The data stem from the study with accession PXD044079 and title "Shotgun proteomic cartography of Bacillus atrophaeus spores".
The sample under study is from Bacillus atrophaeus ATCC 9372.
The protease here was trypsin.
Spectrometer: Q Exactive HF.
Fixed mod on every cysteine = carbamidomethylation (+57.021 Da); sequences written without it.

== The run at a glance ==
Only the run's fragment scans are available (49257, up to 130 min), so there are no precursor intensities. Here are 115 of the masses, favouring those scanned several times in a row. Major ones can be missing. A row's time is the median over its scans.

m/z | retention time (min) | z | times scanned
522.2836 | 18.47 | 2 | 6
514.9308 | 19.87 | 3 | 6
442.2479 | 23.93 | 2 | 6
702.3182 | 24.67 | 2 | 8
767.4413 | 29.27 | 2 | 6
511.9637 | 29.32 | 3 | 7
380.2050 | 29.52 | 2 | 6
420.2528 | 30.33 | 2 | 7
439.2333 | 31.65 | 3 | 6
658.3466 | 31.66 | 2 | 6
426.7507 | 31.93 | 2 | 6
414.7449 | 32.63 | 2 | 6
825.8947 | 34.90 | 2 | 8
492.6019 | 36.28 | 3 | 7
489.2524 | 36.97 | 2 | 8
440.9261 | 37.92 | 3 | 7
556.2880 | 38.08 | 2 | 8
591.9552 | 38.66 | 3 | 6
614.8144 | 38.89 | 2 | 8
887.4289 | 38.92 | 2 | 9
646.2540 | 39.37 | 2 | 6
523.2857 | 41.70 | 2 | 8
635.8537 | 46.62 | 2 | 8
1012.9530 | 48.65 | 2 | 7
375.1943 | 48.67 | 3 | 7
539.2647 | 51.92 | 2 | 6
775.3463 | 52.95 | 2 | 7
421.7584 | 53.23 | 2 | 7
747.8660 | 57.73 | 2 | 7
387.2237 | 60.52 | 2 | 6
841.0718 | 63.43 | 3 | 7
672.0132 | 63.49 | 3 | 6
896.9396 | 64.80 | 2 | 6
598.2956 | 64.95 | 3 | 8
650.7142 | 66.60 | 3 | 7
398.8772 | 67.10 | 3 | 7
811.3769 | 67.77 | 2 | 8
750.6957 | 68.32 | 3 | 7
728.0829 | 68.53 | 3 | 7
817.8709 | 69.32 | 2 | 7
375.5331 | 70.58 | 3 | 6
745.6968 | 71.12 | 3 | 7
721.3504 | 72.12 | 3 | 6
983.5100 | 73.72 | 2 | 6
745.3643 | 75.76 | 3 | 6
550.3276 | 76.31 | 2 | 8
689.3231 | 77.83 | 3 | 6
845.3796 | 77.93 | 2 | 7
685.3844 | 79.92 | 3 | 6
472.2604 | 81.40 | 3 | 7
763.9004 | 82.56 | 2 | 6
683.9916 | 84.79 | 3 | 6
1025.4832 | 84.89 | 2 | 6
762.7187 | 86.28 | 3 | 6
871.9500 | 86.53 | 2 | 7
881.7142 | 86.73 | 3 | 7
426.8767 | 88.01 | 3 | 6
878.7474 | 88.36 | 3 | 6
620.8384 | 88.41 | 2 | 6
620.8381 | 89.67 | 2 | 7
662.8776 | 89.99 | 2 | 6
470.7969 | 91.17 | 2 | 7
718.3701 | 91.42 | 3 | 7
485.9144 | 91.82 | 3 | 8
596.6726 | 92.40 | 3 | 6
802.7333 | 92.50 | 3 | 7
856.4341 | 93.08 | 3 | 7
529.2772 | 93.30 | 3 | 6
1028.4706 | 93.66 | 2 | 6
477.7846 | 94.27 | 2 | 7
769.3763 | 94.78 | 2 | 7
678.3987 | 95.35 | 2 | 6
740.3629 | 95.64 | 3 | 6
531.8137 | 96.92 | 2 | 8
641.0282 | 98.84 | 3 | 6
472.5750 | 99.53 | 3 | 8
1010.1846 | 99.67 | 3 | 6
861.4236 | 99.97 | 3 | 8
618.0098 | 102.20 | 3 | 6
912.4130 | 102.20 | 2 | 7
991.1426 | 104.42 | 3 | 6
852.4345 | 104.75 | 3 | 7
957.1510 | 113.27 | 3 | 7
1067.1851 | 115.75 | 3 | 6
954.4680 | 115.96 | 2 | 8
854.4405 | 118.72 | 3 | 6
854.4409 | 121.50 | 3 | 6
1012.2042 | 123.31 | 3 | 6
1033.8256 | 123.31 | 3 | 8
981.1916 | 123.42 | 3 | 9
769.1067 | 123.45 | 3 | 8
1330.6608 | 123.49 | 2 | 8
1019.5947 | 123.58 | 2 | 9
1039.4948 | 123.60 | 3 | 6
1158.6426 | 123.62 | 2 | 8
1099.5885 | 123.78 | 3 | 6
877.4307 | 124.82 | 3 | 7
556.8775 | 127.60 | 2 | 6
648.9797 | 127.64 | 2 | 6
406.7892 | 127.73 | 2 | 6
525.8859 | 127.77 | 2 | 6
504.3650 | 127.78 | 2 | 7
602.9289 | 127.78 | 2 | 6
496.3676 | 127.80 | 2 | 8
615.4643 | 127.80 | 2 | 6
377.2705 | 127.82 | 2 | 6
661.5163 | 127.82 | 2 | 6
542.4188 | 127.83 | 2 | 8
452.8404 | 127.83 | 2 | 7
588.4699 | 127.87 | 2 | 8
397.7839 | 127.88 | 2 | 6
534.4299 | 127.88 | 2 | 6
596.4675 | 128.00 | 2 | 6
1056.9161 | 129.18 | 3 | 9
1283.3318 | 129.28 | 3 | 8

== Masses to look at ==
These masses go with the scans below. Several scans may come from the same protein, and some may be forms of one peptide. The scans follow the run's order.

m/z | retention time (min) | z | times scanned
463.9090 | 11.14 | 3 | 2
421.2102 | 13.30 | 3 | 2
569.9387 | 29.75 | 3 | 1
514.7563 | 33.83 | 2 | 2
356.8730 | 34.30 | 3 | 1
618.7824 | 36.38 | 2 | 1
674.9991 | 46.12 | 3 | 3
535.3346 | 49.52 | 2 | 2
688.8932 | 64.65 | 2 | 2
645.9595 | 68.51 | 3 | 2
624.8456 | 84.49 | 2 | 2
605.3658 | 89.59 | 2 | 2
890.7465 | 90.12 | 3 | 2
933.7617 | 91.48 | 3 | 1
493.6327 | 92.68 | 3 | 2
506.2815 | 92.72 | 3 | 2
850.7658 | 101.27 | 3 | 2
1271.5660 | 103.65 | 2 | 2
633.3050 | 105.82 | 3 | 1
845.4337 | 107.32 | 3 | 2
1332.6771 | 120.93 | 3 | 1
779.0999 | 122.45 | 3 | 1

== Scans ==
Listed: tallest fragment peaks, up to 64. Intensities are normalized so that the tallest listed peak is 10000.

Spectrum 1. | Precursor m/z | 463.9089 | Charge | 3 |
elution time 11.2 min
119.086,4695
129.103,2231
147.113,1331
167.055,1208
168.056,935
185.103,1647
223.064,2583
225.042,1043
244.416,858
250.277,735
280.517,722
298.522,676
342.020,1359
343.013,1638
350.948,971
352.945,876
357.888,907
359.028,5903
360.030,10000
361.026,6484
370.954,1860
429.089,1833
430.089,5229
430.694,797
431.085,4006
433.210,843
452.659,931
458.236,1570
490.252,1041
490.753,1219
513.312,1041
Likeliest peptide: KIRDEHEAYTK
Chance of being right: 0.90
What each peak is:
119.086,4695 (?)
129.103,2231 (y1-H2O)
147.113,1331 (y1)
167.055,1208 (?)
168.056,935 (?)
185.103,1647 (?)
223.064,2583 (?)
225.042,1043 (?)
244.416,858 (?)
250.277,735 (?)
280.517,722 (?)
298.522,676 (?)
342.020,1359 (?)
343.013,1638 (?)
350.948,971 (?)
352.945,876 (?)
357.888,907 (?)
359.028,5903 (?)
360.030,10000 (?)
361.026,6484 (?)
370.954,1860 (?)
429.089,1833 (?)
430.089,5229 (?)
430.694,797 (y7-NH3++)
431.085,4006 (?)
433.210,843 (?)
452.659,931 (?)
458.236,1570 (precursor-NH3+++)
490.252,1041 (b8++)
490.753,1219 (b8++ 13C)
513.312,1041 (b4)

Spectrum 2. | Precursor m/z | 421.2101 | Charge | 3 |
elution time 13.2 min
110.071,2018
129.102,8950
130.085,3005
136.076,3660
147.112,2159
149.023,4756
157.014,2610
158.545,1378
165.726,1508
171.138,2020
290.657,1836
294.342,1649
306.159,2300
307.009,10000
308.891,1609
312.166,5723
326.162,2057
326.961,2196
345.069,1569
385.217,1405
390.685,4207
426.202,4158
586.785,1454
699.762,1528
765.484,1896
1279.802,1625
Compared with scan 1, this peptide measures about 128.10 Da lighter. Recurring here: that scan's y1. Moved by the same mass, divided by the ion's charge: scan 1's b4 to 385.217 (b3 here), b8++ to 426.202 (b7++ here).
Likeliest peptide: IRDEHEAYTK
Chance of being right: 0.99
What each peak is:
110.071,2018 (imm H)
129.102,8950 (y1-H2O)
130.085,3005 (y1-NH3)
136.076,3660 (imm Y)
147.112,2159 (y1)
149.023,4756 (?)
157.014,2610 (?)
158.545,1378 (?)
165.726,1508 (?)
171.138,2020 (?)
290.657,1836 (?)
294.342,1649 (?)
306.159,2300 (y5++)
307.009,10000 (?)
308.891,1609 (?)
312.166,5723 (?)
326.162,2057 (b5++)
326.961,2196 (?)
345.069,1569 (?)
385.217,1405 (b3)
390.685,4207 (b6++)
426.202,4158 (b7++)
586.785,1454 (?)
699.762,1528 (?)
765.484,1896 (?)
1279.802,1625 (?)

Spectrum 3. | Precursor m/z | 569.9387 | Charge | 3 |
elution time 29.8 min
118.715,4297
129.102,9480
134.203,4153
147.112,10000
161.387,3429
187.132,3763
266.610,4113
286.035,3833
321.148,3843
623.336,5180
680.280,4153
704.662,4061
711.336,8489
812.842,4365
Likeliest peptide: TGQGKEMSEHYEALK
Chance of being right: 0.60
What each peak is:
118.715,4297 (?)
129.102,9480 (y1-H2O)
134.203,4153 (?)
147.112,10000 (y1)
161.387,3429 (?)
187.132,3763 (?)
266.610,4113 (?)
286.035,3833 (?)
321.148,3843 (?)
623.336,5180 (y5)
680.280,4153 (b12-H2O++)
704.662,4061 (?)
711.336,8489 (y12++)
812.842,4365 (?)

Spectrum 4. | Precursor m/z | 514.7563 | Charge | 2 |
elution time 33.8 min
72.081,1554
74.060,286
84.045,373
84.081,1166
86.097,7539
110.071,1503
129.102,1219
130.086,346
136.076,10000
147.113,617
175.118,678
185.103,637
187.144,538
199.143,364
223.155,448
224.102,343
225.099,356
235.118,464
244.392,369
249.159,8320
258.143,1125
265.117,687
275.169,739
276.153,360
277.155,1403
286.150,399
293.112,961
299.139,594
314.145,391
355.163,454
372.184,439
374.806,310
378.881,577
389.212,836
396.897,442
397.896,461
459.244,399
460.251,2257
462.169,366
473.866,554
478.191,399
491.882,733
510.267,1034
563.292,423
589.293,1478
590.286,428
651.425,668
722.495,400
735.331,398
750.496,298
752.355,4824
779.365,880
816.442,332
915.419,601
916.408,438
Likeliest peptide: LYYEANQK
Chance of being right: 0.99
What each peak is:
72.081,1554 (?)
74.060,286 (?)
84.045,373 (imm E-H2O)
84.081,1166 (imm K-NH3)
86.097,7539 (imm L/I)
110.071,1503 (?)
129.102,1219 (y1-H2O)
130.086,346 (y1-NH3)
136.076,10000 (imm Y)
147.113,617 (y1)
175.118,678 (?)
185.103,637 (?)
187.144,538 (?)
199.143,364 (?)
223.155,448 (?)
224.102,343 (?)
225.099,356 (?)
235.118,464 (?)
244.392,369 (?)
249.159,8320 (a2)
258.143,1125 (y2-NH3)
265.117,687 (int YE-CO)
275.169,739 (y2)
276.153,360 (?)
277.155,1403 (b2)
286.150,399 (?)
293.112,961 (int YE)
299.139,594 (?)
314.145,391 (int ANQ)
355.163,454 (?)
372.184,439 (y3-NH3)
374.806,310 (?)
378.881,577 (?)
389.212,836 (y3)
396.897,442 (?)
397.896,461 (?)
459.244,399 (?)
460.251,2257 (y4)
462.169,366 (?)
473.866,554 (?)
478.191,399 (int YEAN)
491.882,733 (?)
510.267,1034 (?)
563.292,423 (?)
589.293,1478 (y5)
590.286,428 (?)
651.425,668 (?)
722.495,400 (?)
735.331,398 (y6-NH3)
750.496,298 (?)
752.355,4824 (y6)
779.365,880 (?)
816.442,332 (?)
915.419,601 (y7)
916.408,438 (?)

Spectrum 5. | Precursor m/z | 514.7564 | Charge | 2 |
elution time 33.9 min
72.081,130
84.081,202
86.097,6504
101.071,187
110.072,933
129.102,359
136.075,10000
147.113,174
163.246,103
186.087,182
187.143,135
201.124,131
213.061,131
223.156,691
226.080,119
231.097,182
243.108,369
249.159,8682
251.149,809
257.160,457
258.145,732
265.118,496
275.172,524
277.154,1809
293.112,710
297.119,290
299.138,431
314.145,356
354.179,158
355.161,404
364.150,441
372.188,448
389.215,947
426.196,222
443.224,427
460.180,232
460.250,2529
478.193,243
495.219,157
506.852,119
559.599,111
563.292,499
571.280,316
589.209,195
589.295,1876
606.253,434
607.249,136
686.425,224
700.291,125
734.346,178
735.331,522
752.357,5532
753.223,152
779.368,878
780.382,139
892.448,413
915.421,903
The same precursor as scan 4 and at about the same time. The peaks in common include scan 4's b2, y1, y2, y3, y4, y5, y6 and y7.
Likeliest peptide: LYYEANQK
Chance of being right: 0.99
What each peak is:
72.081,130 (?)
84.081,202 (imm K-NH3)
86.097,6504 (imm L/I)
101.071,187 (imm Q)
110.072,933 (?)
129.102,359 (y1-H2O)
136.075,10000 (imm Y)
147.113,174 (y1)
163.246,103 (?)
186.087,182 (int AN)
187.143,135 (?)
201.124,131 (?)
213.061,131 (?)
223.156,691 (?)
226.080,119 (?)
231.097,182 (?)
243.108,369 (int NQ)
249.159,8682 (a2)
251.149,809 (?)
257.160,457 (y2-H2O)
258.145,732 (y2-NH3)
265.118,496 (int YE-CO)
275.172,524 (y2)
277.154,1809 (b2)
293.112,710 (int YE)
297.119,290 (?)
299.138,431 (?)
314.145,356 (int ANQ)
354.179,158 (?)
355.161,404 (?)
364.150,441 (int YEA)
372.188,448 (y3-NH3)
389.215,947 (y3)
426.196,222 (?)
443.224,427 (y4-NH3)
460.180,232 (?)
460.250,2529 (y4)
478.193,243 (int YEAN)
495.219,157 (?)
506.852,119 (?)
559.599,111 (?)
563.292,499 (?)
571.280,316 (y5-H2O)
589.209,195 (?)
589.295,1876 (y5)
606.253,434 (?)
607.249,136 (?)
686.425,224 (?)
700.291,125 (?)
734.346,178 (y6-H2O)
735.331,522 (y6-NH3)
752.357,5532 (y6)
753.223,152 (?)
779.368,878 (?)
780.382,139 (?)
892.448,413 (?)
915.421,903 (y7)

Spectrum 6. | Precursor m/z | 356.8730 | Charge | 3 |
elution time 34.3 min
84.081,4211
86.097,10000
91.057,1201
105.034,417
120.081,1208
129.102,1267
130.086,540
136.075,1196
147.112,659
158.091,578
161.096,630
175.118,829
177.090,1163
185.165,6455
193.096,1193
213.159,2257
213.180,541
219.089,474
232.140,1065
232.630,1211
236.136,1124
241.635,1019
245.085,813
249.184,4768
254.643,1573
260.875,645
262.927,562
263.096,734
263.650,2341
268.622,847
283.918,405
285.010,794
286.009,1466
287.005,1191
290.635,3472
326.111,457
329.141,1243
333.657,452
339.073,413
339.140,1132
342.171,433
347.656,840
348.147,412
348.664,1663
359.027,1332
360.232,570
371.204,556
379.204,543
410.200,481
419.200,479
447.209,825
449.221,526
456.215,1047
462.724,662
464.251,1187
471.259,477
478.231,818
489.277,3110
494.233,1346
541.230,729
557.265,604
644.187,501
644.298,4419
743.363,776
Likeliest peptide: LVLVSGESHK
Chance of being right: 0.99
What each peak is:
84.081,4211 (imm K-NH3)
86.097,10000 (imm L/I)
91.057,1201 (?)
105.034,417 (?)
120.081,1208 (?)
129.102,1267 (y1-H2O)
130.086,540 (y1-NH3)
136.075,1196 (?)
147.112,659 (y1)
158.091,578 (?)
161.096,630 (?)
175.118,829 (?)
177.090,1163 (?)
185.165,6455 (a2)
193.096,1193 (?)
213.159,2257 (b2)
213.180,541 (?)
219.089,474 (?)
232.140,1065 (?)
232.630,1211 (?)
236.136,1124 (?)
241.635,1019 (?)
245.085,813 (?)
249.184,4768 (?)
254.643,1573 (?)
260.875,645 (?)
262.927,562 (?)
263.096,734 (?)
263.650,2341 (?)
268.622,847 (?)
283.918,405 (?)
285.010,794 (?)
286.009,1466 (?)
287.005,1191 (?)
290.635,3472 (?)
326.111,457 (?)
329.141,1243 (?)
333.657,452 (?)
339.073,413 (?)
339.140,1132 (?)
342.171,433 (?)
347.656,840 (?)
348.147,412 (?)
348.664,1663 (?)
359.027,1332 (?)
360.232,570 (?)
371.204,556 (y3)
379.204,543 (?)
410.200,481 (?)
419.200,479 (?)
447.209,825 (?)
449.221,526 (?)
456.215,1047 (?)
462.724,662 (?)
464.251,1187 (?)
471.259,477 (?)
478.231,818 (?)
489.277,3110 (?)
494.233,1346 (?)
541.230,729 (?)
557.265,604 (y5)
644.187,501 (?)
644.298,4419 (y6)
743.363,776 (y7)

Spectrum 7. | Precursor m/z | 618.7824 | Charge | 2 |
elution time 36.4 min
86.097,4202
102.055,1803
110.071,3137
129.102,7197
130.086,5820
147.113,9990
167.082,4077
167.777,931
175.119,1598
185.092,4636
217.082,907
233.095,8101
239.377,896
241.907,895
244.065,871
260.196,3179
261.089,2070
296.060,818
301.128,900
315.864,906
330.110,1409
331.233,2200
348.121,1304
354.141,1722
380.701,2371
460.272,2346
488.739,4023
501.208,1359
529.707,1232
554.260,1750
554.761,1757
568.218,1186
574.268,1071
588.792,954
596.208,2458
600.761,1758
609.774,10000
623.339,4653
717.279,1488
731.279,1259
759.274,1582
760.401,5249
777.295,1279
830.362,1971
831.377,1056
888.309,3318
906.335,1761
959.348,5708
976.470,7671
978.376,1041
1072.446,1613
Likeliest peptide: EMSEHYEALK
Chance of being right: 0.99
What each peak is:
86.097,4202 (imm L/I)
102.055,1803 (a1)
110.071,3137 (imm H)
129.102,7197 (y1-H2O)
130.086,5820 (y1-NH3)
147.113,9990 (y1)
167.082,4077 (?)
167.777,931 (?)
175.119,1598 (?)
185.092,4636 (?)
217.082,907 (int SE)
233.095,8101 (a2)
239.377,896 (?)
241.907,895 (?)
244.065,871 (?)
260.196,3179 (y2)
261.089,2070 (b2)
296.060,818 (?)
301.128,900 (int HY)
315.864,906 (?)
330.110,1409 (b3-H2O)
331.233,2200 (y3)
348.121,1304 (b3)
354.141,1722 (int SEH)
380.701,2371 (y6++)
460.272,2346 (y4)
488.739,4023 (y8++)
501.208,1359 (int HYEA)
529.707,1232 (?)
554.260,1750 (y9++)
554.761,1757 (y9++ 13C)
568.218,1186 (?)
574.268,1071 (?)
588.792,954 (?)
596.208,2458 (b5-H2O)
600.761,1758 (?)
609.774,10000 (precursor-H2O++)
623.339,4653 (y5)
717.279,1488 (?)
731.279,1259 (?)
759.274,1582 (b6-H2O)
760.401,5249 (y6)
777.295,1279 (?)
830.362,1971 (?)
831.377,1056 (?)
888.309,3318 (b7-H2O)
906.335,1761 (b7)
959.348,5708 (b8-H2O)
976.470,7671 (y8)
978.376,1041 (?)
1072.446,1613 (b9-H2O)

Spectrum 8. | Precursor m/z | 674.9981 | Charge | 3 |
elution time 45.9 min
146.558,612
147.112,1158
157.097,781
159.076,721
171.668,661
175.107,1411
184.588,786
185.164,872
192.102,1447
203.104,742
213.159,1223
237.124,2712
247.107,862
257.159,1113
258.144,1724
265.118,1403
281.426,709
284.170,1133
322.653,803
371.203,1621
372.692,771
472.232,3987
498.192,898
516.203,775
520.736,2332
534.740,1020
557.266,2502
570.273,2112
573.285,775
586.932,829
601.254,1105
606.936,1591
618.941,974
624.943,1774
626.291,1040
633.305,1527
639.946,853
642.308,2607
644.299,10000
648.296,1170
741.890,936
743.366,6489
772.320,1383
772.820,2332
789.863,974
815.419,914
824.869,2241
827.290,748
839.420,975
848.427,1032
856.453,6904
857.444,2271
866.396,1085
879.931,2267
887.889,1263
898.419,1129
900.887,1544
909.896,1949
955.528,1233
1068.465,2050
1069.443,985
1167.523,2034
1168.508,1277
Against scan 6, the neutral mass is about 954.38 Da heavier. The peaks in common include that scan's y1, y3, y5, y6 and y7. Shifted by that mass: that scan's b2 to 1167.523 (b10 here).
Likeliest peptide: YTEM(ox)NGDKLVLVSGESHK
Chance of being right: 0.99
What each peak is:
146.558,612 (?)
147.112,1158 (y1)
157.097,781 (?)
159.076,721 (?)
171.668,661 (?)
175.107,1411 (?)
184.588,786 (?)
185.164,872 (int LV-CO)
192.102,1447 (?)
203.104,742 (?)
213.159,1223 (int LV)
237.124,2712 (a2)
247.107,862 (b2-H2O)
257.159,1113 (?)
258.144,1724 (?)
265.118,1403 (b2)
281.426,709 (?)
284.170,1133 (y2)
322.653,803 (y6++)
371.203,1621 (y3)
372.692,771 (?)
472.232,3987 (?)
498.192,898 (?)
516.203,775 (?)
520.736,2332 (?)
534.740,1020 (b9++)
557.266,2502 (y5)
570.273,2112 (?)
573.285,775 (?)
586.932,829 (?)
601.254,1105 (?)
606.936,1591 (?)
618.941,974 (?)
624.943,1774 (?)
626.291,1040 (y6-H2O)
633.305,1527 (?)
639.946,853 (?)
642.308,2607 (?)
644.299,10000 (y6)
648.296,1170 (?)
741.890,936 (y14++)
743.366,6489 (y7)
772.320,1383 (?)
772.820,2332 (?)
789.863,974 (?)
815.419,914 (y15++)
824.869,2241 (?)
827.290,748 (b7)
839.420,975 (y8-NH3)
848.427,1032 (?)
856.453,6904 (y8)
857.444,2271 (?)
866.396,1085 (?)
879.931,2267 (y16++)
887.889,1263 (?)
898.419,1129 (?)
900.887,1544 (?)
909.896,1949 (?)
955.528,1233 (y9)
1068.465,2050 (b9)
1069.443,985 (?)
1167.523,2034 (b10)
1168.508,1277 (?)

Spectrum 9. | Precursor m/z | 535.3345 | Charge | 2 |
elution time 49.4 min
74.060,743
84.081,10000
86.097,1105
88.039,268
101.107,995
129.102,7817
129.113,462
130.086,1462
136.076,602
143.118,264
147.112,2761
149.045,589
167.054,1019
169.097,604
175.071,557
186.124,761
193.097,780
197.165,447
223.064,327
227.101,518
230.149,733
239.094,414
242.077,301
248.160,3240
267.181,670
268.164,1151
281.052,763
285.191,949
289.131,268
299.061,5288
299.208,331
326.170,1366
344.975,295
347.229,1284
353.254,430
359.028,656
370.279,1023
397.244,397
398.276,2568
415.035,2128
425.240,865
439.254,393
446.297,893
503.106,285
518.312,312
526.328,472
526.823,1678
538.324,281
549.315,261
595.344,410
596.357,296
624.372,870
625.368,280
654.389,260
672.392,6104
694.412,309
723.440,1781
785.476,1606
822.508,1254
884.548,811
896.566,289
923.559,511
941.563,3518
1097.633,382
Likeliest peptide: KGVLPEVVTK
Chance of being right: 0.99
What each peak is:
74.060,743 (imm T)
84.081,10000 (imm K-NH3)
86.097,1105 (imm L/I)
88.039,268 (?)
101.107,995 (a1)
129.102,7817 (y1-H2O)
129.113,462 (?)
130.086,1462 (y1-NH3)
136.076,602 (?)
143.118,264 (?)
147.112,2761 (y1)
149.045,589 (?)
167.054,1019 (?)
169.097,604 (b2-NH3)
175.071,557 (?)
186.124,761 (b2)
193.097,780 (?)
197.165,447 (?)
223.064,327 (?)
227.101,518 (int PE)
230.149,733 (y2-H2O)
239.094,414 (?)
242.077,301 (?)
248.160,3240 (y2)
267.181,670 (b3-H2O)
268.164,1151 (b3-NH3)
281.052,763 (?)
285.191,949 (b3)
289.131,268 (?)
299.061,5288 (?)
299.208,331 (?)
326.170,1366 (int PEV)
344.975,295 (?)
347.229,1284 (y3)
353.254,430 (?)
359.028,656 (?)
370.279,1023 (a4)
397.244,397 (?)
398.276,2568 (b4)
415.035,2128 (?)
425.240,865 (int PEVV)
439.254,393 (int VLPE)
446.297,893 (y4)
503.106,285 (?)
518.312,312 (?)
526.328,472 (precursor-H2O++)
526.823,1678 (precursor-NH3++)
538.324,281 (?)
549.315,261 (?)
595.344,410 (?)
596.357,296 (?)
624.372,870 (b6)
625.368,280 (?)
654.389,260 (y6-H2O)
672.392,6104 (y6)
694.412,309 (?)
723.440,1781 (b7)
785.476,1606 (y7)
822.508,1254 (b8)
884.548,811 (y8)
896.566,289 (?)
923.559,511 (b9)
941.563,3518 (y9)
1097.633,382 (?)

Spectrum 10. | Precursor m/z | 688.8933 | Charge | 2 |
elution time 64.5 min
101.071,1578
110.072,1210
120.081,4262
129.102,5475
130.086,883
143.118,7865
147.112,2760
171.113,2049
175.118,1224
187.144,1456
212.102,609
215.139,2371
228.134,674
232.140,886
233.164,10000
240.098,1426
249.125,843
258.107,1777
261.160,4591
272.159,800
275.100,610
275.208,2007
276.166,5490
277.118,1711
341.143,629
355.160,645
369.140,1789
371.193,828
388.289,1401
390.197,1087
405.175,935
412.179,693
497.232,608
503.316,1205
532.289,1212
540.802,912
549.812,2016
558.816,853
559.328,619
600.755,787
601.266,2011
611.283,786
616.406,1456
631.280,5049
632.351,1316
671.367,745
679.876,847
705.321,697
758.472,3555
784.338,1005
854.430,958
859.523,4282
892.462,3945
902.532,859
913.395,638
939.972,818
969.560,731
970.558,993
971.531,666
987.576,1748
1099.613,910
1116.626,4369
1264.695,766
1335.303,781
Likeliest peptide: IFEQTAALDIKK
Chance of being right: 0.99
What each peak is:
101.071,1578 (imm Q)
110.072,1210 (?)
120.081,4262 (imm F)
129.102,5475 (y1-H2O)
130.086,883 (y1-NH3)
143.118,7865 (?)
147.112,2760 (y1)
171.113,2049 (?)
175.118,1224 (?)
187.144,1456 (?)
212.102,609 (?)
215.139,2371 (?)
228.134,674 (?)
232.140,886 (?)
233.164,10000 (a2)
240.098,1426 (int EQ-H2O)
249.125,843 (int FE-CO)
258.107,1777 (int EQ)
261.160,4591 (b2)
272.159,800 (?)
275.100,610 (?)
275.208,2007 (y2)
276.166,5490 (?)
277.118,1711 (int FE)
341.143,629 (?)
355.160,645 (?)
369.140,1789 (?)
371.193,828 (int AALD)
388.289,1401 (y3)
390.197,1087 (b3)
405.175,935 (int FEQ)
412.179,693 (?)
497.232,608 (?)
503.316,1205 (y4)
532.289,1212 (?)
540.802,912 (?)
549.812,2016 (y10-H2O++)
558.816,853 (y10++)
559.328,619 (?)
600.755,787 (?)
601.266,2011 (?)
611.283,786 (?)
616.406,1456 (y5)
631.280,5049 (?)
632.351,1316 (y11++)
671.367,745 (?)
679.876,847 (precursor-H2O++)
705.321,697 (?)
758.472,3555 (y7)
784.338,1005 (?)
854.430,958 (?)
859.523,4282 (y8)
892.462,3945 (?)
902.532,859 (?)
913.395,638 (?)
939.972,818 (?)
969.560,731 (y9-H2O)
970.558,993 (y9-NH3)
971.531,666 (?)
987.576,1748 (y9)
1099.613,910 (y10-NH3)
1116.626,4369 (y10)
1264.695,766 (?)
1335.303,781 (?)

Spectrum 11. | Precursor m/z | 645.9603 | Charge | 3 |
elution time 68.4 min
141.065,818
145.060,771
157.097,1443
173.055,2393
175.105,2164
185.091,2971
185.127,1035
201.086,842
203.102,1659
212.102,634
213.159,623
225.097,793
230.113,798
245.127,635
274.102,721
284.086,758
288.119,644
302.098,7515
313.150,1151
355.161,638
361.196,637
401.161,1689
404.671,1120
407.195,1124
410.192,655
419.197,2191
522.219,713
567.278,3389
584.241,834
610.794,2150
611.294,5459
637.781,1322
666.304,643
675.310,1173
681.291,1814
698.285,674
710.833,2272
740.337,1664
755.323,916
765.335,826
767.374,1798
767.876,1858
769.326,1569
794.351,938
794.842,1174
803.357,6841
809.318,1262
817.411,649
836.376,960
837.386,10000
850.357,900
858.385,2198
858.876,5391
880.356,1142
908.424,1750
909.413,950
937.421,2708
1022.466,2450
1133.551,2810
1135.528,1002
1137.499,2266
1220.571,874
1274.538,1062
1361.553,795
Likeliest peptide: TTQPFSHDNAPESYWR
Chance of being right: 0.99
What each peak is:
141.065,818 (?)
145.060,771 (?)
157.097,1443 (?)
173.055,2393 (?)
175.105,2164 (a2)
185.091,2971 (b2-H2O)
185.127,1035 (?)
201.086,842 (?)
203.102,1659 (b2)
212.102,634 (int TQ-H2O)
213.159,623 (?)
225.097,793 (int SH)
230.113,798 (int TQ)
245.127,635 (int PF)
274.102,721 (?)
284.086,758 (?)
288.119,644 (?)
302.098,7515 (?)
313.150,1151 (b3-H2O)
355.161,638 (?)
361.196,637 (y2)
401.161,1689 (?)
404.671,1120 (?)
407.195,1124 (?)
410.192,655 (y6-H2O++)
419.197,2191 (y6++)
522.219,713 (?)
567.278,3389 (?)
584.241,834 (int PFSHD)
610.794,2150 (?)
611.294,5459 (y4)
637.781,1322 (y10++)
666.304,643 (?)
675.310,1173 (?)
681.291,1814 (y11++)
698.285,674 (b13-NH3++)
710.833,2272 (?)
740.337,1664 (y5)
755.323,916 (?)
765.335,826 (?)
767.374,1798 (?)
767.876,1858 (?)
769.326,1569 (?)
794.351,938 (y13-H2O++)
794.842,1174 (y13-NH3++)
803.357,6841 (y13++)
809.318,1262 (?)
817.411,649 (?)
836.376,960 (?)
837.386,10000 (y6)
850.357,900 (?)
858.385,2198 (y14-H2O++)
858.876,5391 (y14-NH3++)
880.356,1142 (?)
908.424,1750 (y7)
909.413,950 (?)
937.421,2708 (?)
1022.466,2450 (y8)
1133.551,2810 (?)
1135.528,1002 (?)
1137.499,2266 (y9)
1220.571,874 (?)
1274.538,1062 (y10)
1361.553,795 (?)
Probably co-isolated: DGEVLAESPVTAKDDMEK, 3+, precursor 645.31. Ions: b2 173.055, b3 302.098, y3 407.195, y4 522.219, y7 836.376, y8 937.421, y10 1133.551

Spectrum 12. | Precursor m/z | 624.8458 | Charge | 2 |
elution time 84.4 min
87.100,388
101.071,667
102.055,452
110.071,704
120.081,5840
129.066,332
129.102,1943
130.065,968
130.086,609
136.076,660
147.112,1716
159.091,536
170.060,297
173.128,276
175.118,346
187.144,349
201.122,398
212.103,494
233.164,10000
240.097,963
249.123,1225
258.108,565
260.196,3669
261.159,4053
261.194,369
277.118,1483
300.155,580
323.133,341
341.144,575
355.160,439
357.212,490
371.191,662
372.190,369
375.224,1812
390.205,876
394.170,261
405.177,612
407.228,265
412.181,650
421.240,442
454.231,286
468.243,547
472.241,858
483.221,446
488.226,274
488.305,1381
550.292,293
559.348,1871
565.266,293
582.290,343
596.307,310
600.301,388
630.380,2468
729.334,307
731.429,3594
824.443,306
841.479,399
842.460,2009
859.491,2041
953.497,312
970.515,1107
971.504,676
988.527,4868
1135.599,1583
Against scan 10, the neutral mass is about 128.09 Da lighter. The peaks in common include that scan's b2, b3 and y1. Moved by the same mass: that scan's y3 to 260.196 (y2 here), y4 to 375.224 (y3 here), y5 to 488.305 (y4 here), y7 to 630.380 (y6 here), y8 to 731.429 (y7 here).
Likeliest peptide: IFEQTAALDIK
Chance of being right: 0.99
What each peak is:
87.100,388 (?)
101.071,667 (imm Q)
102.055,452 (imm E)
110.071,704 (?)
120.081,5840 (imm F)
129.066,332 (?)
129.102,1943 (y1-H2O)
130.065,968 (?)
130.086,609 (y1-NH3)
136.076,660 (?)
147.112,1716 (y1)
159.091,536 (?)
170.060,297 (?)
173.128,276 (?)
175.118,346 (?)
187.144,349 (?)
201.122,398 (?)
212.103,494 (?)
233.164,10000 (a2)
240.097,963 (int EQ-H2O)
249.123,1225 (int FE-CO)
258.108,565 (int EQ)
260.196,3669 (y2)
261.159,4053 (b2)
261.194,369 (?)
277.118,1483 (int FE)
300.155,580 (int ALD)
323.133,341 (?)
341.144,575 (?)
355.160,439 (?)
357.212,490 (y3-H2O)
371.191,662 (int AALD)
372.190,369 (b3-H2O)
375.224,1812 (y3)
390.205,876 (b3)
394.170,261 (?)
405.177,612 (int FEQ)
407.228,265 (?)
412.181,650 (?)
421.240,442 (y8-H2O++)
454.231,286 (?)
468.243,547 (?)
472.241,858 (?)
483.221,446 (?)
488.226,274 (?)
488.305,1381 (y4)
550.292,293 (?)
559.348,1871 (y5)
565.266,293 (?)
582.290,343 (?)
596.307,310 (?)
600.301,388 (?)
630.380,2468 (y6)
729.334,307 (?)
731.429,3594 (y7)
824.443,306 (?)
841.479,399 (y8-H2O)
842.460,2009 (y8-NH3)
859.491,2041 (y8)
953.497,312 (?)
970.515,1107 (y9-H2O)
971.504,676 (y9-NH3)
988.527,4868 (y9)
1135.599,1583 (y10)

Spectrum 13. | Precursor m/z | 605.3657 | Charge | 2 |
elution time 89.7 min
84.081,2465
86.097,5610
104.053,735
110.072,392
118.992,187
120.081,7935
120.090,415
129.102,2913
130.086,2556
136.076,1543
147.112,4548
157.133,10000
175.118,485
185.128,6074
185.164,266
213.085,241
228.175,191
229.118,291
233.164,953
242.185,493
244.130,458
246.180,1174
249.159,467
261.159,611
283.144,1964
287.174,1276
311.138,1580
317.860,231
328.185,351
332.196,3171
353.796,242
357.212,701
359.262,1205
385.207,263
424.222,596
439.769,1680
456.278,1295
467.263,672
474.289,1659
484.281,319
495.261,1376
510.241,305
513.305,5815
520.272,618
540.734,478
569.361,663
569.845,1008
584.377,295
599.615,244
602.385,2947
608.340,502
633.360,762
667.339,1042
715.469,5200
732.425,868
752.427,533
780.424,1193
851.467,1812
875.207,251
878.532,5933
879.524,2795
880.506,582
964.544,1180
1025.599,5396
Likeliest peptide: ALFYIKDIVK
Chance of being right: 0.99
What each peak is:
84.081,2465 (imm K-NH3)
86.097,5610 (imm L/I)
104.053,735 (?)
110.072,392 (?)
118.992,187 (?)
120.081,7935 (imm F)
120.090,415 (?)
129.102,2913 (y1-H2O)
130.086,2556 (y1-NH3)
136.076,1543 (imm Y)
147.112,4548 (y1)
157.133,10000 (a2)
175.118,485 (?)
185.128,6074 (b2)
185.164,266 (?)
213.085,241 (?)
228.175,191 (?)
229.118,291 (int DI)
233.164,953 (int LF-CO)
242.185,493 (int IK)
244.130,458 (int KD)
246.180,1174 (y2)
249.159,467 (?)
261.159,611 (int LF)
283.144,1964 (int FY-CO)
287.174,1276 (?)
311.138,1580 (int FY)
317.860,231 (?)
328.185,351 (int DIV)
332.196,3171 (b3)
353.796,242 (?)
357.212,701 (int IKD)
359.262,1205 (y3)
385.207,263 (?)
424.222,596 (int LFY)
439.769,1680 (y7++)
456.278,1295 (y4-H2O)
467.263,672 (a4)
474.289,1659 (y4)
484.281,319 (?)
495.261,1376 (b4)
510.241,305 (?)
513.305,5815 (y8++)
520.272,618 (int YIKD)
540.734,478 (?)
569.361,663 (?)
569.845,1008 (y9++)
584.377,295 (y5-H2O)
599.615,244 (?)
602.385,2947 (y5)
608.340,502 (b5)
633.360,762 (?)
667.339,1042 (?)
715.469,5200 (y6)
732.425,868 (?)
752.427,533 (?)
780.424,1193 (?)
851.467,1812 (b7)
875.207,251 (?)
878.532,5933 (y7)
879.524,2795 (?)
880.506,582 (?)
964.544,1180 (b8)
1025.599,5396 (y8)

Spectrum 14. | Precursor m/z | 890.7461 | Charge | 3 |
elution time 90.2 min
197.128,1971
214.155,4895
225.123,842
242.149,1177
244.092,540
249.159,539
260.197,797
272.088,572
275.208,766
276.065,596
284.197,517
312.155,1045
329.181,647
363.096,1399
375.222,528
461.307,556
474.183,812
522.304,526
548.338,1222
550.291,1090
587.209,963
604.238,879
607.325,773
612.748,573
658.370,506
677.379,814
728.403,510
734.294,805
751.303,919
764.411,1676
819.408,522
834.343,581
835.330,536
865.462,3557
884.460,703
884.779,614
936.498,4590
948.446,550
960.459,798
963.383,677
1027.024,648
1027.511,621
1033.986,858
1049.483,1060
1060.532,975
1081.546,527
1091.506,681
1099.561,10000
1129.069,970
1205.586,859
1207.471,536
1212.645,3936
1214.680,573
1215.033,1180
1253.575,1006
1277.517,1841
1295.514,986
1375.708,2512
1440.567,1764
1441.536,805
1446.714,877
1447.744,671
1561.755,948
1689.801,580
Likeliest peptide: QISCDFTEQDAYIYATSESSVKK
Chance of being right: 0.99
What each peak is:
197.128,1971 (?)
214.155,4895 (a2)
225.123,842 (b2-NH3)
242.149,1177 (b2)
244.092,540 (int QD)
249.159,539 (?)
260.197,797 (?)
272.088,572 (?)
275.208,766 (y2)
276.065,596 (int CD)
284.197,517 (?)
312.155,1045 (b3-NH3)
329.181,647 (b3)
363.096,1399 (int SCD)
375.222,528 (?)
461.307,556 (y4)
474.183,812 (int TEQD)
522.304,526 (?)
548.338,1222 (y5)
550.291,1090 (y10++)
587.209,963 (b5-NH3)
604.238,879 (b5)
607.325,773 (?)
612.748,573 (?)
658.370,506 (?)
677.379,814 (y6)
728.403,510 (?)
734.294,805 (?)
751.303,919 (b6)
764.411,1676 (y7)
819.408,522 (?)
834.343,581 (b7-H2O)
835.330,536 (b7-NH3)
865.462,3557 (y8)
884.460,703 (?)
884.779,614 (?)
936.498,4590 (y9)
948.446,550 (?)
960.459,798 (y17++)
963.383,677 (b8-H2O)
1027.024,648 (?)
1027.511,621 (?)
1033.986,858 (y18++)
1049.483,1060 (?)
1060.532,975 (?)
1081.546,527 (y10-H2O)
1091.506,681 (y19++)
1099.561,10000 (y10)
1129.069,970 (?)
1205.586,859 (?)
1207.471,536 (?)
1212.645,3936 (y11)
1214.680,573 (?)
1215.033,1180 (y21++)
1253.575,1006 (?)
1277.517,1841 (b11-H2O)
1295.514,986 (b11)
1375.708,2512 (y12)
1440.567,1764 (b12-H2O)
1441.536,805 (b12-NH3)
1446.714,877 (?)
1447.744,671 (?)
1561.755,948 (y14)
1689.801,580 (?)

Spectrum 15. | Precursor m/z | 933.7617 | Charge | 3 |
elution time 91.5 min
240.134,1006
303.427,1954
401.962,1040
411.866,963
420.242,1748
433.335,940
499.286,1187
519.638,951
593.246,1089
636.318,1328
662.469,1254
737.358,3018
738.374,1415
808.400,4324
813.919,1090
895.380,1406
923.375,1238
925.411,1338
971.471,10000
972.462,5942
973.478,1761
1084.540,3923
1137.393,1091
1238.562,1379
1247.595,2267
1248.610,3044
Likeliest peptide: EKQISCDFTEQDAYIYATSESSVK
Chance of being right: 0.90
What each peak is:
240.134,1006 (b2-H2O)
303.427,1954 (?)
401.962,1040 (?)
411.866,963 (?)
420.242,1748 (y4)
433.335,940 (?)
499.286,1187 (b4)
519.638,951 (?)
593.246,1089 (?)
636.318,1328 (y6)
662.469,1254 (?)
737.358,3018 (y7)
738.374,1415 (?)
808.400,4324 (y8)
813.919,1090 (?)
895.380,1406 (?)
923.375,1238 (?)
925.411,1338 (?)
971.471,10000 (y9)
972.462,5942 (?)
973.478,1761 (?)
1084.540,3923 (y10)
1137.393,1091 (?)
1238.562,1379 (?)
1247.595,2267 (y11)
1248.610,3044 (?)

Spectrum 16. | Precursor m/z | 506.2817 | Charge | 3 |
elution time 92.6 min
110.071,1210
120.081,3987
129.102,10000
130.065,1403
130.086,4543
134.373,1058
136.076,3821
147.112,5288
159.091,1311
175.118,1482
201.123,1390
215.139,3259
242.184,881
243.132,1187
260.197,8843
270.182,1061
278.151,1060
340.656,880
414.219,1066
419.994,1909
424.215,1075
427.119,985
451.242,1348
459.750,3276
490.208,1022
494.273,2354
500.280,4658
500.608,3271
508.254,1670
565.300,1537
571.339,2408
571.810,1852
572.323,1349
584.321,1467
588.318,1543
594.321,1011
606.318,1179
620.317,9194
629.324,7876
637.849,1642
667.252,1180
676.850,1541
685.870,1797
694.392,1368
Likeliest peptide: ELVKELPVPVDIK and a calcium ion in place of two protons (+37.947 Da), position not fixed by the fragments
Chance of being right: 0.90
What each peak is:
110.071,1210 (?)
120.081,3987 (?)
129.102,10000 (y1-H2O)
130.065,1403 (?)
130.086,4543 (y1-NH3)
134.373,1058 (?)
136.076,3821 (?)
147.112,5288 (y1)
159.091,1311 (?)
175.118,1482 (?)
201.123,1390 (?)
215.139,3259 (a2)
242.184,881 (y2-H2O)
243.132,1187 (b2)
260.197,8843 (y2)
270.182,1061 (?)
278.151,1060 (?)
340.656,880 (?)
414.219,1066 (?)
419.994,1909 (?)
424.215,1075 (b7++)
427.119,985 (?)
451.242,1348 (?)
459.750,3276 (?)
490.208,1022 (?)
494.273,2354 (?)
500.280,4658 (precursor-H2O+++)
500.608,3271 (precursor-NH3+++)
508.254,1670 (?)
565.300,1537 (?)
571.339,2408 (y5)
571.810,1852 (b10++)
572.323,1349 (?)
584.321,1467 (?)
588.318,1543 (y10++)
594.321,1011 (?)
606.318,1179 (?)
620.317,9194 (b11-H2O++)
629.324,7876 (b11++)
637.849,1642 (y11++)
667.252,1180 (?)
676.850,1541 (b12-H2O++)
685.870,1797 (b12++)
694.392,1368 (y12++)

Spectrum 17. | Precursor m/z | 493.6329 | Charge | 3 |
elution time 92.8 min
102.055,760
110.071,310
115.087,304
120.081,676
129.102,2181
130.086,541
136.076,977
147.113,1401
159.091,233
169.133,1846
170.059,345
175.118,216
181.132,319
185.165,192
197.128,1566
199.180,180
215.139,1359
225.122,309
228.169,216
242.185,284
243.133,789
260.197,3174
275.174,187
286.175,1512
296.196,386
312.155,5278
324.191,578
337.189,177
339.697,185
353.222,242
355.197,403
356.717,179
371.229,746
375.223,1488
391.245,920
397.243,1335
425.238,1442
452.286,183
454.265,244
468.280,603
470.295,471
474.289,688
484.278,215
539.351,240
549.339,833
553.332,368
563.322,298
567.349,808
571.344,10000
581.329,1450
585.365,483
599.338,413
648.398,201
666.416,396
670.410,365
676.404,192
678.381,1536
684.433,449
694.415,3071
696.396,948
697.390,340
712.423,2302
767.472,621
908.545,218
Against scan 16, the neutral mass is about 37.95 Da lighter. Recurring here: scan 16's b2, y1, y2 and y5.
Likeliest peptide: ELVKELPVPVDIK
Chance of being right: 0.99
What each peak is:
102.055,760 (a1)
110.071,310 (?)
115.087,304 (?)
120.081,676 (?)
129.102,2181 (y1-H2O)
130.086,541 (y1-NH3)
136.076,977 (?)
147.113,1401 (y1)
159.091,233 (?)
169.133,1846 (int PV-CO)
170.059,345 (?)
175.118,216 (?)
181.132,319 (?)
185.165,192 (?)
197.128,1566 (int PV)
199.180,180 (?)
215.139,1359 (a2)
225.122,309 (b2-H2O)
228.169,216 (int VK)
242.185,284 (y2-H2O)
243.133,789 (b2)
260.197,3174 (y2)
275.174,187 (?)
286.175,1512 (y5++)
296.196,386 (int VPV)
312.155,5278 (int PVD)
324.191,578 (b3-H2O)
337.189,177 (?)
339.697,185 (?)
353.222,242 (?)
355.197,403 (?)
356.717,179 (b6++)
371.229,746 (int KEL)
375.223,1488 (y3)
391.245,920 (?)
397.243,1335 (?)
425.238,1442 (int PVDI)
452.286,183 (b4-H2O)
454.265,244 (?)
468.280,603 (int KELP)
470.295,471 (b4)
474.289,688 (y4)
484.278,215 (?)
539.351,240 (?)
549.339,833 (?)
553.332,368 (y5-H2O)
563.322,298 (?)
567.349,808 (?)
571.344,10000 (y5)
581.329,1450 (b5-H2O)
585.365,483 (?)
599.338,413 (b5)
648.398,201 (?)
666.416,396 (y12-H2O++)
670.410,365 (y6)
676.404,192 (?)
678.381,1536 (?)
684.433,449 (?)
694.415,3071 (b6-H2O)
696.396,948 (?)
697.390,340 (?)
712.423,2302 (b6)
767.472,621 (y7)
908.545,218 (b8)

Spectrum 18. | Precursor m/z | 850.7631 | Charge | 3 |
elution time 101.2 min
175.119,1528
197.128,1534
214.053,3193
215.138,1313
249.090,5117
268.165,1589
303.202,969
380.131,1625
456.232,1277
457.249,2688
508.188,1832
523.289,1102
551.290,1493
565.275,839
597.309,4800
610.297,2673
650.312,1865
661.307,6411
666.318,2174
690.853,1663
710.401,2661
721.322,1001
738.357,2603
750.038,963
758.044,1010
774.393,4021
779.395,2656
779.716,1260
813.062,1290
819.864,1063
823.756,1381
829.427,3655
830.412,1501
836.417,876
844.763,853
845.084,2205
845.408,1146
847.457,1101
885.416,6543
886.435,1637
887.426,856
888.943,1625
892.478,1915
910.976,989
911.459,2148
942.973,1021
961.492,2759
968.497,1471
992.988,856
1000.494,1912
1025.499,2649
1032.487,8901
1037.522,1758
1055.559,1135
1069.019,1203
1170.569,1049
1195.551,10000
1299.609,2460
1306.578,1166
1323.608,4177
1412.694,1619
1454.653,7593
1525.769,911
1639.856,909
Likeliest peptide: ITAQHDLIYDELINHIGM(ox)PNAR
Chance of being right: 0.99
What each peak is:
175.119,1528 (y1)
197.128,1534 (b2-H2O)
214.053,3193 (?)
215.138,1313 (b2)
249.090,5117 (?)
268.165,1589 (b3-H2O)
303.202,969 (?)
380.131,1625 (?)
456.232,1277 (y8++)
457.249,2688 (y4)
508.188,1832 (?)
523.289,1102 (?)
551.290,1493 (b5)
565.275,839 (?)
597.309,4800 (y6-CH4SO)
610.297,2673 (?)
650.312,1865 (b11++)
661.307,6411 (y6)
666.318,2174 (b6)
690.853,1663 (y12++)
710.401,2661 (?)
721.322,1001 (?)
738.357,2603 (?)
750.038,963 (?)
758.044,1010 (?)
774.393,4021 (y7)
779.395,2656 (b7)
779.716,1260 (?)
813.062,1290 (y21+++)
819.864,1063 (?)
823.756,1381 (?)
829.427,3655 (precursor-CH4SO+++)
830.412,1501 (?)
836.417,876 (?)
844.763,853 (precursor-H2O+++)
845.084,2205 (precursor-NH3+++)
845.408,1146 (?)
847.457,1101 (?)
885.416,6543 (?)
886.435,1637 (y15++)
887.426,856 (?)
888.943,1625 (b15++)
892.478,1915 (b8)
910.976,989 (y16-CH4SO++)
911.459,2148 (y8)
942.973,1021 (y16++)
961.492,2759 (y9-CH4SO)
968.497,1471 (y17-CH4SO++)
992.988,856 (?)
1000.494,1912 (y17++)
1025.499,2649 (y9)
1032.487,8901 (?)
1037.522,1758 (b9-H2O)
1055.559,1135 (b9)
1069.019,1203 (y18++)
1170.569,1049 (b10)
1195.551,10000 (?)
1299.609,2460 (b11)
1306.578,1166 (?)
1323.608,4177 (?)
1412.694,1619 (b12)
1454.653,7593 (?)
1525.769,911 (b13)
1639.856,909 (b14)

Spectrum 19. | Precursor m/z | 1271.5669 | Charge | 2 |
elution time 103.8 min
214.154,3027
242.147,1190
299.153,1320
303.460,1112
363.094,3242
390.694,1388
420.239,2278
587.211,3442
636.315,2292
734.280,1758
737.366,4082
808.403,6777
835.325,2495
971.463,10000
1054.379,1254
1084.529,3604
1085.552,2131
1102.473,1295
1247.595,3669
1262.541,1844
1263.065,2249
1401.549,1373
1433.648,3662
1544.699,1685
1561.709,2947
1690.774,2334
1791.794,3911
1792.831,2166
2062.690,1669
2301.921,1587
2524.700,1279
Against scan 14, the neutral mass is about 128.10 Da lighter. The peaks in common include that scan's b2. Shifted by that mass: scan 14's y5 to 420.239 (y4 here), y7 to 636.315 (y6 here), y8 to 737.366 (y7 here), y9 to 808.403 (y8 here), y10 to 971.463 (y9 here).
Likeliest peptide: QISCDFTEQDAYIYATSESSVK
Chance of being right: 0.90
What each peak is:
214.154,3027 (a2)
242.147,1190 (b2)
299.153,1320 (?)
303.460,1112 (?)
363.094,3242 (int SCD)
390.694,1388 (?)
420.239,2278 (y4)
587.211,3442 (b5-NH3)
636.315,2292 (y6)
734.280,1758 (b6-NH3)
737.366,4082 (y7)
808.403,6777 (y8)
835.325,2495 (b7-NH3)
971.463,10000 (y9)
1054.379,1254 (?)
1084.529,3604 (y10)
1085.552,2131 (?)
1102.473,1295 (?)
1247.595,3669 (y11)
1262.541,1844 (precursor-H2O++)
1263.065,2249 (precursor-NH3++)
1401.549,1373 (?)
1433.648,3662 (y13)
1544.699,1685 (y14-NH3)
1561.709,2947 (y14)
1690.774,2334 (y15)
1791.794,3911 (y16)
1792.831,2166 (?)
2062.690,1669 (?)
2301.921,1587 (?)
2524.700,1279 (?)

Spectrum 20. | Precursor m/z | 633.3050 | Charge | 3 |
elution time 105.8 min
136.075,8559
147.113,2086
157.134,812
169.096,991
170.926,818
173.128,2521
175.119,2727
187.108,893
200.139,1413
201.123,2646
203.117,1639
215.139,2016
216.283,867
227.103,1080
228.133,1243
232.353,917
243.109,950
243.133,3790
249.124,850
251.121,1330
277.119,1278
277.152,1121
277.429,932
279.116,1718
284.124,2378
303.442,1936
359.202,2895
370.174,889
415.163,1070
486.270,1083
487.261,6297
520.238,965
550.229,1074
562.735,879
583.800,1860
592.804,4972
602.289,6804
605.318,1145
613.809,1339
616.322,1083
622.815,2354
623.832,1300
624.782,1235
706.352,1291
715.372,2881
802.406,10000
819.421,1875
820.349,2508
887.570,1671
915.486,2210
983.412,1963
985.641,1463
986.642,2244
Likeliest peptide: IEYPEGMYLSIDQPSR
Chance of being right: 0.99
What each peak is:
136.075,8559 (imm Y)
147.113,2086 (?)
157.134,812 (?)
169.096,991 (?)
170.926,818 (?)
173.128,2521 (int LS-CO)
175.119,2727 (y1)
187.108,893 (?)
200.139,1413 (?)
201.123,2646 (int LS)
203.117,1639 (?)
215.139,2016 (a2)
216.283,867 (?)
227.103,1080 (int PE)
228.133,1243 (?)
232.353,917 (?)
243.109,950 (?)
243.133,3790 (b2)
249.124,850 (?)
251.121,1330 (?)
277.119,1278 (?)
277.152,1121 (int YL)
277.429,932 (?)
279.116,1718 (?)
284.124,2378 (int PEG)
303.442,1936 (?)
359.202,2895 (y3)
370.174,889 (?)
415.163,1070 (int PEGM)
486.270,1083 (?)
487.261,6297 (y4)
520.238,965 (?)
550.229,1074 (?)
562.735,879 (?)
583.800,1860 (?)
592.804,4972 (?)
602.289,6804 (y5)
605.318,1145 (?)
613.809,1339 (?)
616.322,1083 (?)
622.815,2354 (?)
623.832,1300 (?)
624.782,1235 (?)
706.352,1291 (?)
715.372,2881 (y6)
802.406,10000 (y7)
819.421,1875 (?)
820.349,2508 (b7)
887.570,1671 (?)
915.486,2210 (y8)
983.412,1963 (b8)
985.641,1463 (?)
986.642,2244 (?)

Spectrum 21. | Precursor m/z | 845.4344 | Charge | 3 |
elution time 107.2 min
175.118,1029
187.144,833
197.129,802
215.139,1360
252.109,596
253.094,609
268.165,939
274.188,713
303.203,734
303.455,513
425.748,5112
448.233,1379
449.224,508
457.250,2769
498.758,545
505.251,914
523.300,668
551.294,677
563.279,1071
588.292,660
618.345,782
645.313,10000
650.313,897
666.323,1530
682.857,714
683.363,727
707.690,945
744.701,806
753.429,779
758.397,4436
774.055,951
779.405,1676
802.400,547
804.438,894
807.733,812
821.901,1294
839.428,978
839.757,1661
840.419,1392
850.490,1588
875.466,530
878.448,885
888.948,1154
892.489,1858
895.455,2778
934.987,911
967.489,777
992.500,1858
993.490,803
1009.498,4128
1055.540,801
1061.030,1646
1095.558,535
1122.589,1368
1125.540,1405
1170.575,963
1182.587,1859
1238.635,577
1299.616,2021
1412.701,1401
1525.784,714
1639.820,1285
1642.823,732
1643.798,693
Compared with scan 18, the neutral mass is about 15.99 Da lighter. Shared peaks include scan 18's b10, b11, b11++, b12, b13, b15++, y1 and y4. Shifted by that mass, divided by the ion's charge: scan 18's y6 to 645.313, y7 to 758.397, y8 to 895.455, y8++ to 448.233, y9 to 1009.498.
Likeliest peptide: ITAQHDLIYDELINHIGMPNAR
Chance of being right: 0.99
What each peak is:
175.118,1029 (y1)
187.144,833 (a2)
197.129,802 (b2-H2O)
215.139,1360 (b2)
252.109,596 (int NH)
253.094,609 (int HD)
268.165,939 (b3-H2O)
274.188,713 (?)
303.203,734 (?)
303.455,513 (?)
425.748,5112 (?)
448.233,1379 (y8++)
449.224,508 (?)
457.250,2769 (y4)
498.758,545 (?)
505.251,914 (y9++)
523.300,668 (a5)
551.294,677 (b5)
563.279,1071 (?)
588.292,660 (y5)
618.345,782 (?)
645.313,10000 (y6)
650.313,897 (b11++)
666.323,1530 (b6)
682.857,714 (y12++)
683.363,727 (y12++ 13C)
707.690,945 (?)
744.701,806 (?)
753.429,779 (?)
758.397,4436 (y7)
774.055,951 (y20+++)
779.405,1676 (b7)
802.400,547 (?)
804.438,894 (?)
807.733,812 (y21+++)
821.901,1294 (y14++)
839.428,978 (precursor-H2O+++)
839.757,1661 (precursor-NH3+++)
840.419,1392 (?)
850.490,1588 (?)
875.466,530 (b8-NH3)
878.448,885 (y15++)
888.948,1154 (b15++)
892.489,1858 (b8)
895.455,2778 (y8)
934.987,911 (y16++)
967.489,777 (?)
992.500,1858 (y17++)
993.490,803 (?)
1009.498,4128 (y9)
1055.540,801 (b9)
1061.030,1646 (y18++)
1095.558,535 (?)
1122.589,1368 (y10)
1125.540,1405 (?)
1170.575,963 (b10)
1182.587,1859 (?)
1238.635,577 (?)
1299.616,2021 (b11)
1412.701,1401 (b12)
1525.784,714 (b13)
1639.820,1285 (b14)
1642.823,732 (?)
1643.798,693 (?)

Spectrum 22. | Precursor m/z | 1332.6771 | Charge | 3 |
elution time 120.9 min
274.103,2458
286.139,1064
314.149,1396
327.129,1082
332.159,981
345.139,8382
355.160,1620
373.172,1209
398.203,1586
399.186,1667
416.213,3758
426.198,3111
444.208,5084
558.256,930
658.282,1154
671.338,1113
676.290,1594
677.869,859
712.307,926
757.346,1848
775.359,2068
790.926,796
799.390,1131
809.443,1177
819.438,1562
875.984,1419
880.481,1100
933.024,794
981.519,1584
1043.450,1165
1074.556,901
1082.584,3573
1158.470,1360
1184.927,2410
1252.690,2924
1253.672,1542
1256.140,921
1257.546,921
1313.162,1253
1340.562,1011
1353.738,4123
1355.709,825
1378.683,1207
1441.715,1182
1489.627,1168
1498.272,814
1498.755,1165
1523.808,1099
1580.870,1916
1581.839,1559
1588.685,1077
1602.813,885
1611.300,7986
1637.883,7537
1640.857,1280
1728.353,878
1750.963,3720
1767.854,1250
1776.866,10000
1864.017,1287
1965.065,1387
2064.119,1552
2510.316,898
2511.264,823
Likeliest peptide: ASADVPSFPELQEDTETDVTIIGGGITGITTAYELTKR
Chance of being right: 0.99
What each peak is:
274.103,2458 (int SAD)
286.139,1064 (int ADV)
314.149,1396 (int PSF-H2O)
327.129,1082 (b4-H2O)
332.159,981 (int PSF)
345.139,8382 (b4)
355.160,1620 (?)
373.172,1209 (int SADV)
398.203,1586 (?)
399.186,1667 (int DVPS)
416.213,3758 (a5)
426.198,3111 (b5-H2O)
444.208,5084 (b5)
558.256,930 (?)
658.282,1154 (?)
671.338,1113 (int PSFPEL)
676.290,1594 (?)
677.869,859 (?)
712.307,926 (int PELQED)
757.346,1848 (b8-H2O)
775.359,2068 (b8)
790.926,796 (y15++)
799.390,1131 (?)
809.443,1177 (y6)
819.438,1562 (y16++)
875.984,1419 (y17++)
880.481,1100 (y7)
933.024,794 (?)
981.519,1584 (y8)
1043.450,1165 (?)
1074.556,901 (?)
1082.584,3573 (y9)
1158.470,1360 (?)
1184.927,2410 (?)
1252.690,2924 (y11)
1253.672,1542 (?)
1256.140,921 (?)
1257.546,921 (?)
1313.162,1253 (y25++)
1340.562,1011 (?)
1353.738,4123 (y12)
1355.709,825 (?)
1378.683,1207 (?)
1441.715,1182 (y27++)
1489.627,1168 (?)
1498.272,814 (y28++)
1498.755,1165 (?)
1523.808,1099 (y14)
1580.870,1916 (y15)
1581.839,1559 (?)
1588.685,1077 (?)
1602.813,885 (y30-NH3++)
1611.300,7986 (y30++)
1637.883,7537 (y16)
1640.857,1280 (?)
1728.353,878 (y32++)
1750.963,3720 (y17)
1767.854,1250 (y33-H2O++)
1776.866,10000 (y33++)
1864.017,1287 (y18)
1965.065,1387 (y19)
2064.119,1552 (y20)
2510.316,898 (y24)
2511.264,823 (?)

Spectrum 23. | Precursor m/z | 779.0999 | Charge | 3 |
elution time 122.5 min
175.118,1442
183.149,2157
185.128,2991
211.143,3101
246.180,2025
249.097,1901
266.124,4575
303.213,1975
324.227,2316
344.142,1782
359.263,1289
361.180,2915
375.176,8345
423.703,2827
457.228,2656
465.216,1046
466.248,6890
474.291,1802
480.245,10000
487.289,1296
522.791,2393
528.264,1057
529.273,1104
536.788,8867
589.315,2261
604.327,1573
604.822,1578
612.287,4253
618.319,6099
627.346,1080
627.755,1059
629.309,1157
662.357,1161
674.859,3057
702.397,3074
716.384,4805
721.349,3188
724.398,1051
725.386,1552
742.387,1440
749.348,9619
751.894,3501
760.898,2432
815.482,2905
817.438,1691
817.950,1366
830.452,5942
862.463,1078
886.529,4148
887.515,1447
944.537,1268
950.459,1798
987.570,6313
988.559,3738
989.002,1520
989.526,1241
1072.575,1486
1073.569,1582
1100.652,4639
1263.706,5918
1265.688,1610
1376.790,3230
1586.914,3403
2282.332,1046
Likeliest peptide: HQAQFHPLLYLTALLDDIVK
Chance of being right: 0.99
What each peak is:
175.118,1442 (?)
183.149,2157 (int PL-CO)
185.128,2991 (int AL)
211.143,3101 (int PL)
246.180,2025 (y2)
249.097,1901 (b2-NH3)
266.124,4575 (b2)
303.213,1975 (?)
324.227,2316 (int PLL)
344.142,1782 (int LDD)
359.263,1289 (y3)
361.180,2915 (?)
375.176,8345 (b6++)
423.703,2827 (b7++)
457.228,2656 (int LLDD)
465.216,1046 (b4)
466.248,6890 (?)
474.291,1802 (y4)
480.245,10000 (b8++)
487.289,1296 (int PLLY)
522.791,2393 (?)
528.264,1057 (?)
529.273,1104 (?)
536.788,8867 (b9++)
589.315,2261 (y5)
604.327,1573 (?)
604.822,1578 (?)
612.287,4253 (b5)
618.319,6099 (b10++)
627.346,1080 (?)
627.755,1059 (?)
629.309,1157 (?)
662.357,1161 (?)
674.859,3057 (b11++)
702.397,3074 (y6)
716.384,4805 (b12-H2O++)
721.349,3188 (a6)
724.398,1051 (?)
725.386,1552 (b12++)
742.387,1440 (?)
749.348,9619 (b6)
751.894,3501 (b13-H2O++)
760.898,2432 (b13++)
815.482,2905 (y7)
817.438,1691 (b14++)
817.950,1366 (?)
830.452,5942 (?)
862.463,1078 (?)
886.529,4148 (y8)
887.515,1447 (?)
944.537,1268 (?)
950.459,1798 (?)
987.570,6313 (y9)
988.559,3738 (?)
989.002,1520 (b17++)
989.526,1241 (?)
1072.575,1486 (b9)
1073.569,1582 (b9 13C)
1100.652,4639 (y10)
1263.706,5918 (y11)
1265.688,1610 (?)
1376.790,3230 (y12)
1586.914,3403 (y14)
2282.332,1046 (?)

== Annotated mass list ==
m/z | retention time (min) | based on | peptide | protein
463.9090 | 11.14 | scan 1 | KIRDEHEAYTK | Rieske [2Fe-2S] oxygenase (A0ABM5LUR7)
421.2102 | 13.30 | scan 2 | IRDEHEAYTK | Rieske [2Fe-2S] oxygenase (A0ABM5LUR7)
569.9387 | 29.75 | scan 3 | TGQGKEMSEHYEALK (uncertain) | Rieske [2Fe-2S] oxygenase (A0ABM5LUR7), if the peptide is right
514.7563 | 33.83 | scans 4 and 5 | LYYEANQK | Rieske [2Fe-2S] oxygenase (A0ABM5LUR7)
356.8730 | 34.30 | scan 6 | LVLVSGESHK | Rieske [2Fe-2S] oxygenase (A0ABM5LUR7)
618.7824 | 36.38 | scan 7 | EMSEHYEALK | Rieske [2Fe-2S] oxygenase (A0ABM5LUR7)
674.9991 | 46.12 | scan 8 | YTEM(ox)NGDKLVLVSGESHK | Rieske [2Fe-2S] oxygenase (A0ABM5LUR7)
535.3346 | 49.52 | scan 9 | KGVLPEVVTK | Rieske [2Fe-2S] oxygenase (A0ABM5LUR7)
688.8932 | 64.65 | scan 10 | IFEQTAALDIKK | Rieske [2Fe-2S] oxygenase (A0ABM5LUR7)
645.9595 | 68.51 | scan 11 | TTQPFSHDNAPESYWR | Rieske [2Fe-2S] oxygenase (A0ABM5LUR7)
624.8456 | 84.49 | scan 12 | IFEQTAALDIK | Rieske [2Fe-2S] oxygenase (A0ABM5LUR7)
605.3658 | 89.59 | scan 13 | ALFYIKDIVK | Rieske [2Fe-2S] oxygenase (A0ABM5LUR7)
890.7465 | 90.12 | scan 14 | QISCDFTEQDAYIYATSESSVKK | Rieske [2Fe-2S] oxygenase (A0ABM5LUR7)
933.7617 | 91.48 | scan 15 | EKQISCDFTEQDAYIYATSESSVK | Rieske [2Fe-2S] oxygenase (A0ABM5LUR7)
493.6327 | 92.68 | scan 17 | ELVKELPVPVDIK | Rieske [2Fe-2S] oxygenase (A0ABM5LUR7)
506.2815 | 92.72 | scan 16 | ELVKELPVPVDIK with a calcium ion in place of two protons (+37.947 Da); the site is not settled | Rieske [2Fe-2S] oxygenase (A0ABM5LUR7)
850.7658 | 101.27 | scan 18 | ITAQHDLIYDELINHIGM(ox)PNAR | Rieske [2Fe-2S] oxygenase (A0ABM5LUR7)
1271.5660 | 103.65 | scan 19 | QISCDFTEQDAYIYATSESSVK | Rieske [2Fe-2S] oxygenase (A0ABM5LUR7)
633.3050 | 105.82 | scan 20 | IEYPEGMYLSIDQPSR | Rieske [2Fe-2S] oxygenase (A0ABM5LUR7)
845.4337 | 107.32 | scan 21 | ITAQHDLIYDELINHIGMPNAR | Rieske [2Fe-2S] oxygenase (A0ABM5LUR7)
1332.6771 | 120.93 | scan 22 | ASADVPSFPELQEDTETDVTIIGGGITGITTAYELTKR | Rieske [2Fe-2S] oxygenase (A0ABM5LUR7)
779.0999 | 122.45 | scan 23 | HQAQFHPLLYLTALLDDIVK | Rieske [2Fe-2S] oxygenase (A0ABM5LUR7)

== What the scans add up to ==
- Scans 1, 2, 4, 5, 6, 7, 8, 9, 10, 11, 12, 13, 14, 15, 16, 17, 18, 19, 20, 21, 22 and 23: 19 peptides of Rieske [2Fe-2S] oxygenase (BATR1942_02845, A0ABM5LUR7). These scans cover residues 2-55, 79-153, 159-171, 178-197, 202-222, 265-280, 284-301 and 307-316 of its 510 residues. Scan 3 may belong here too.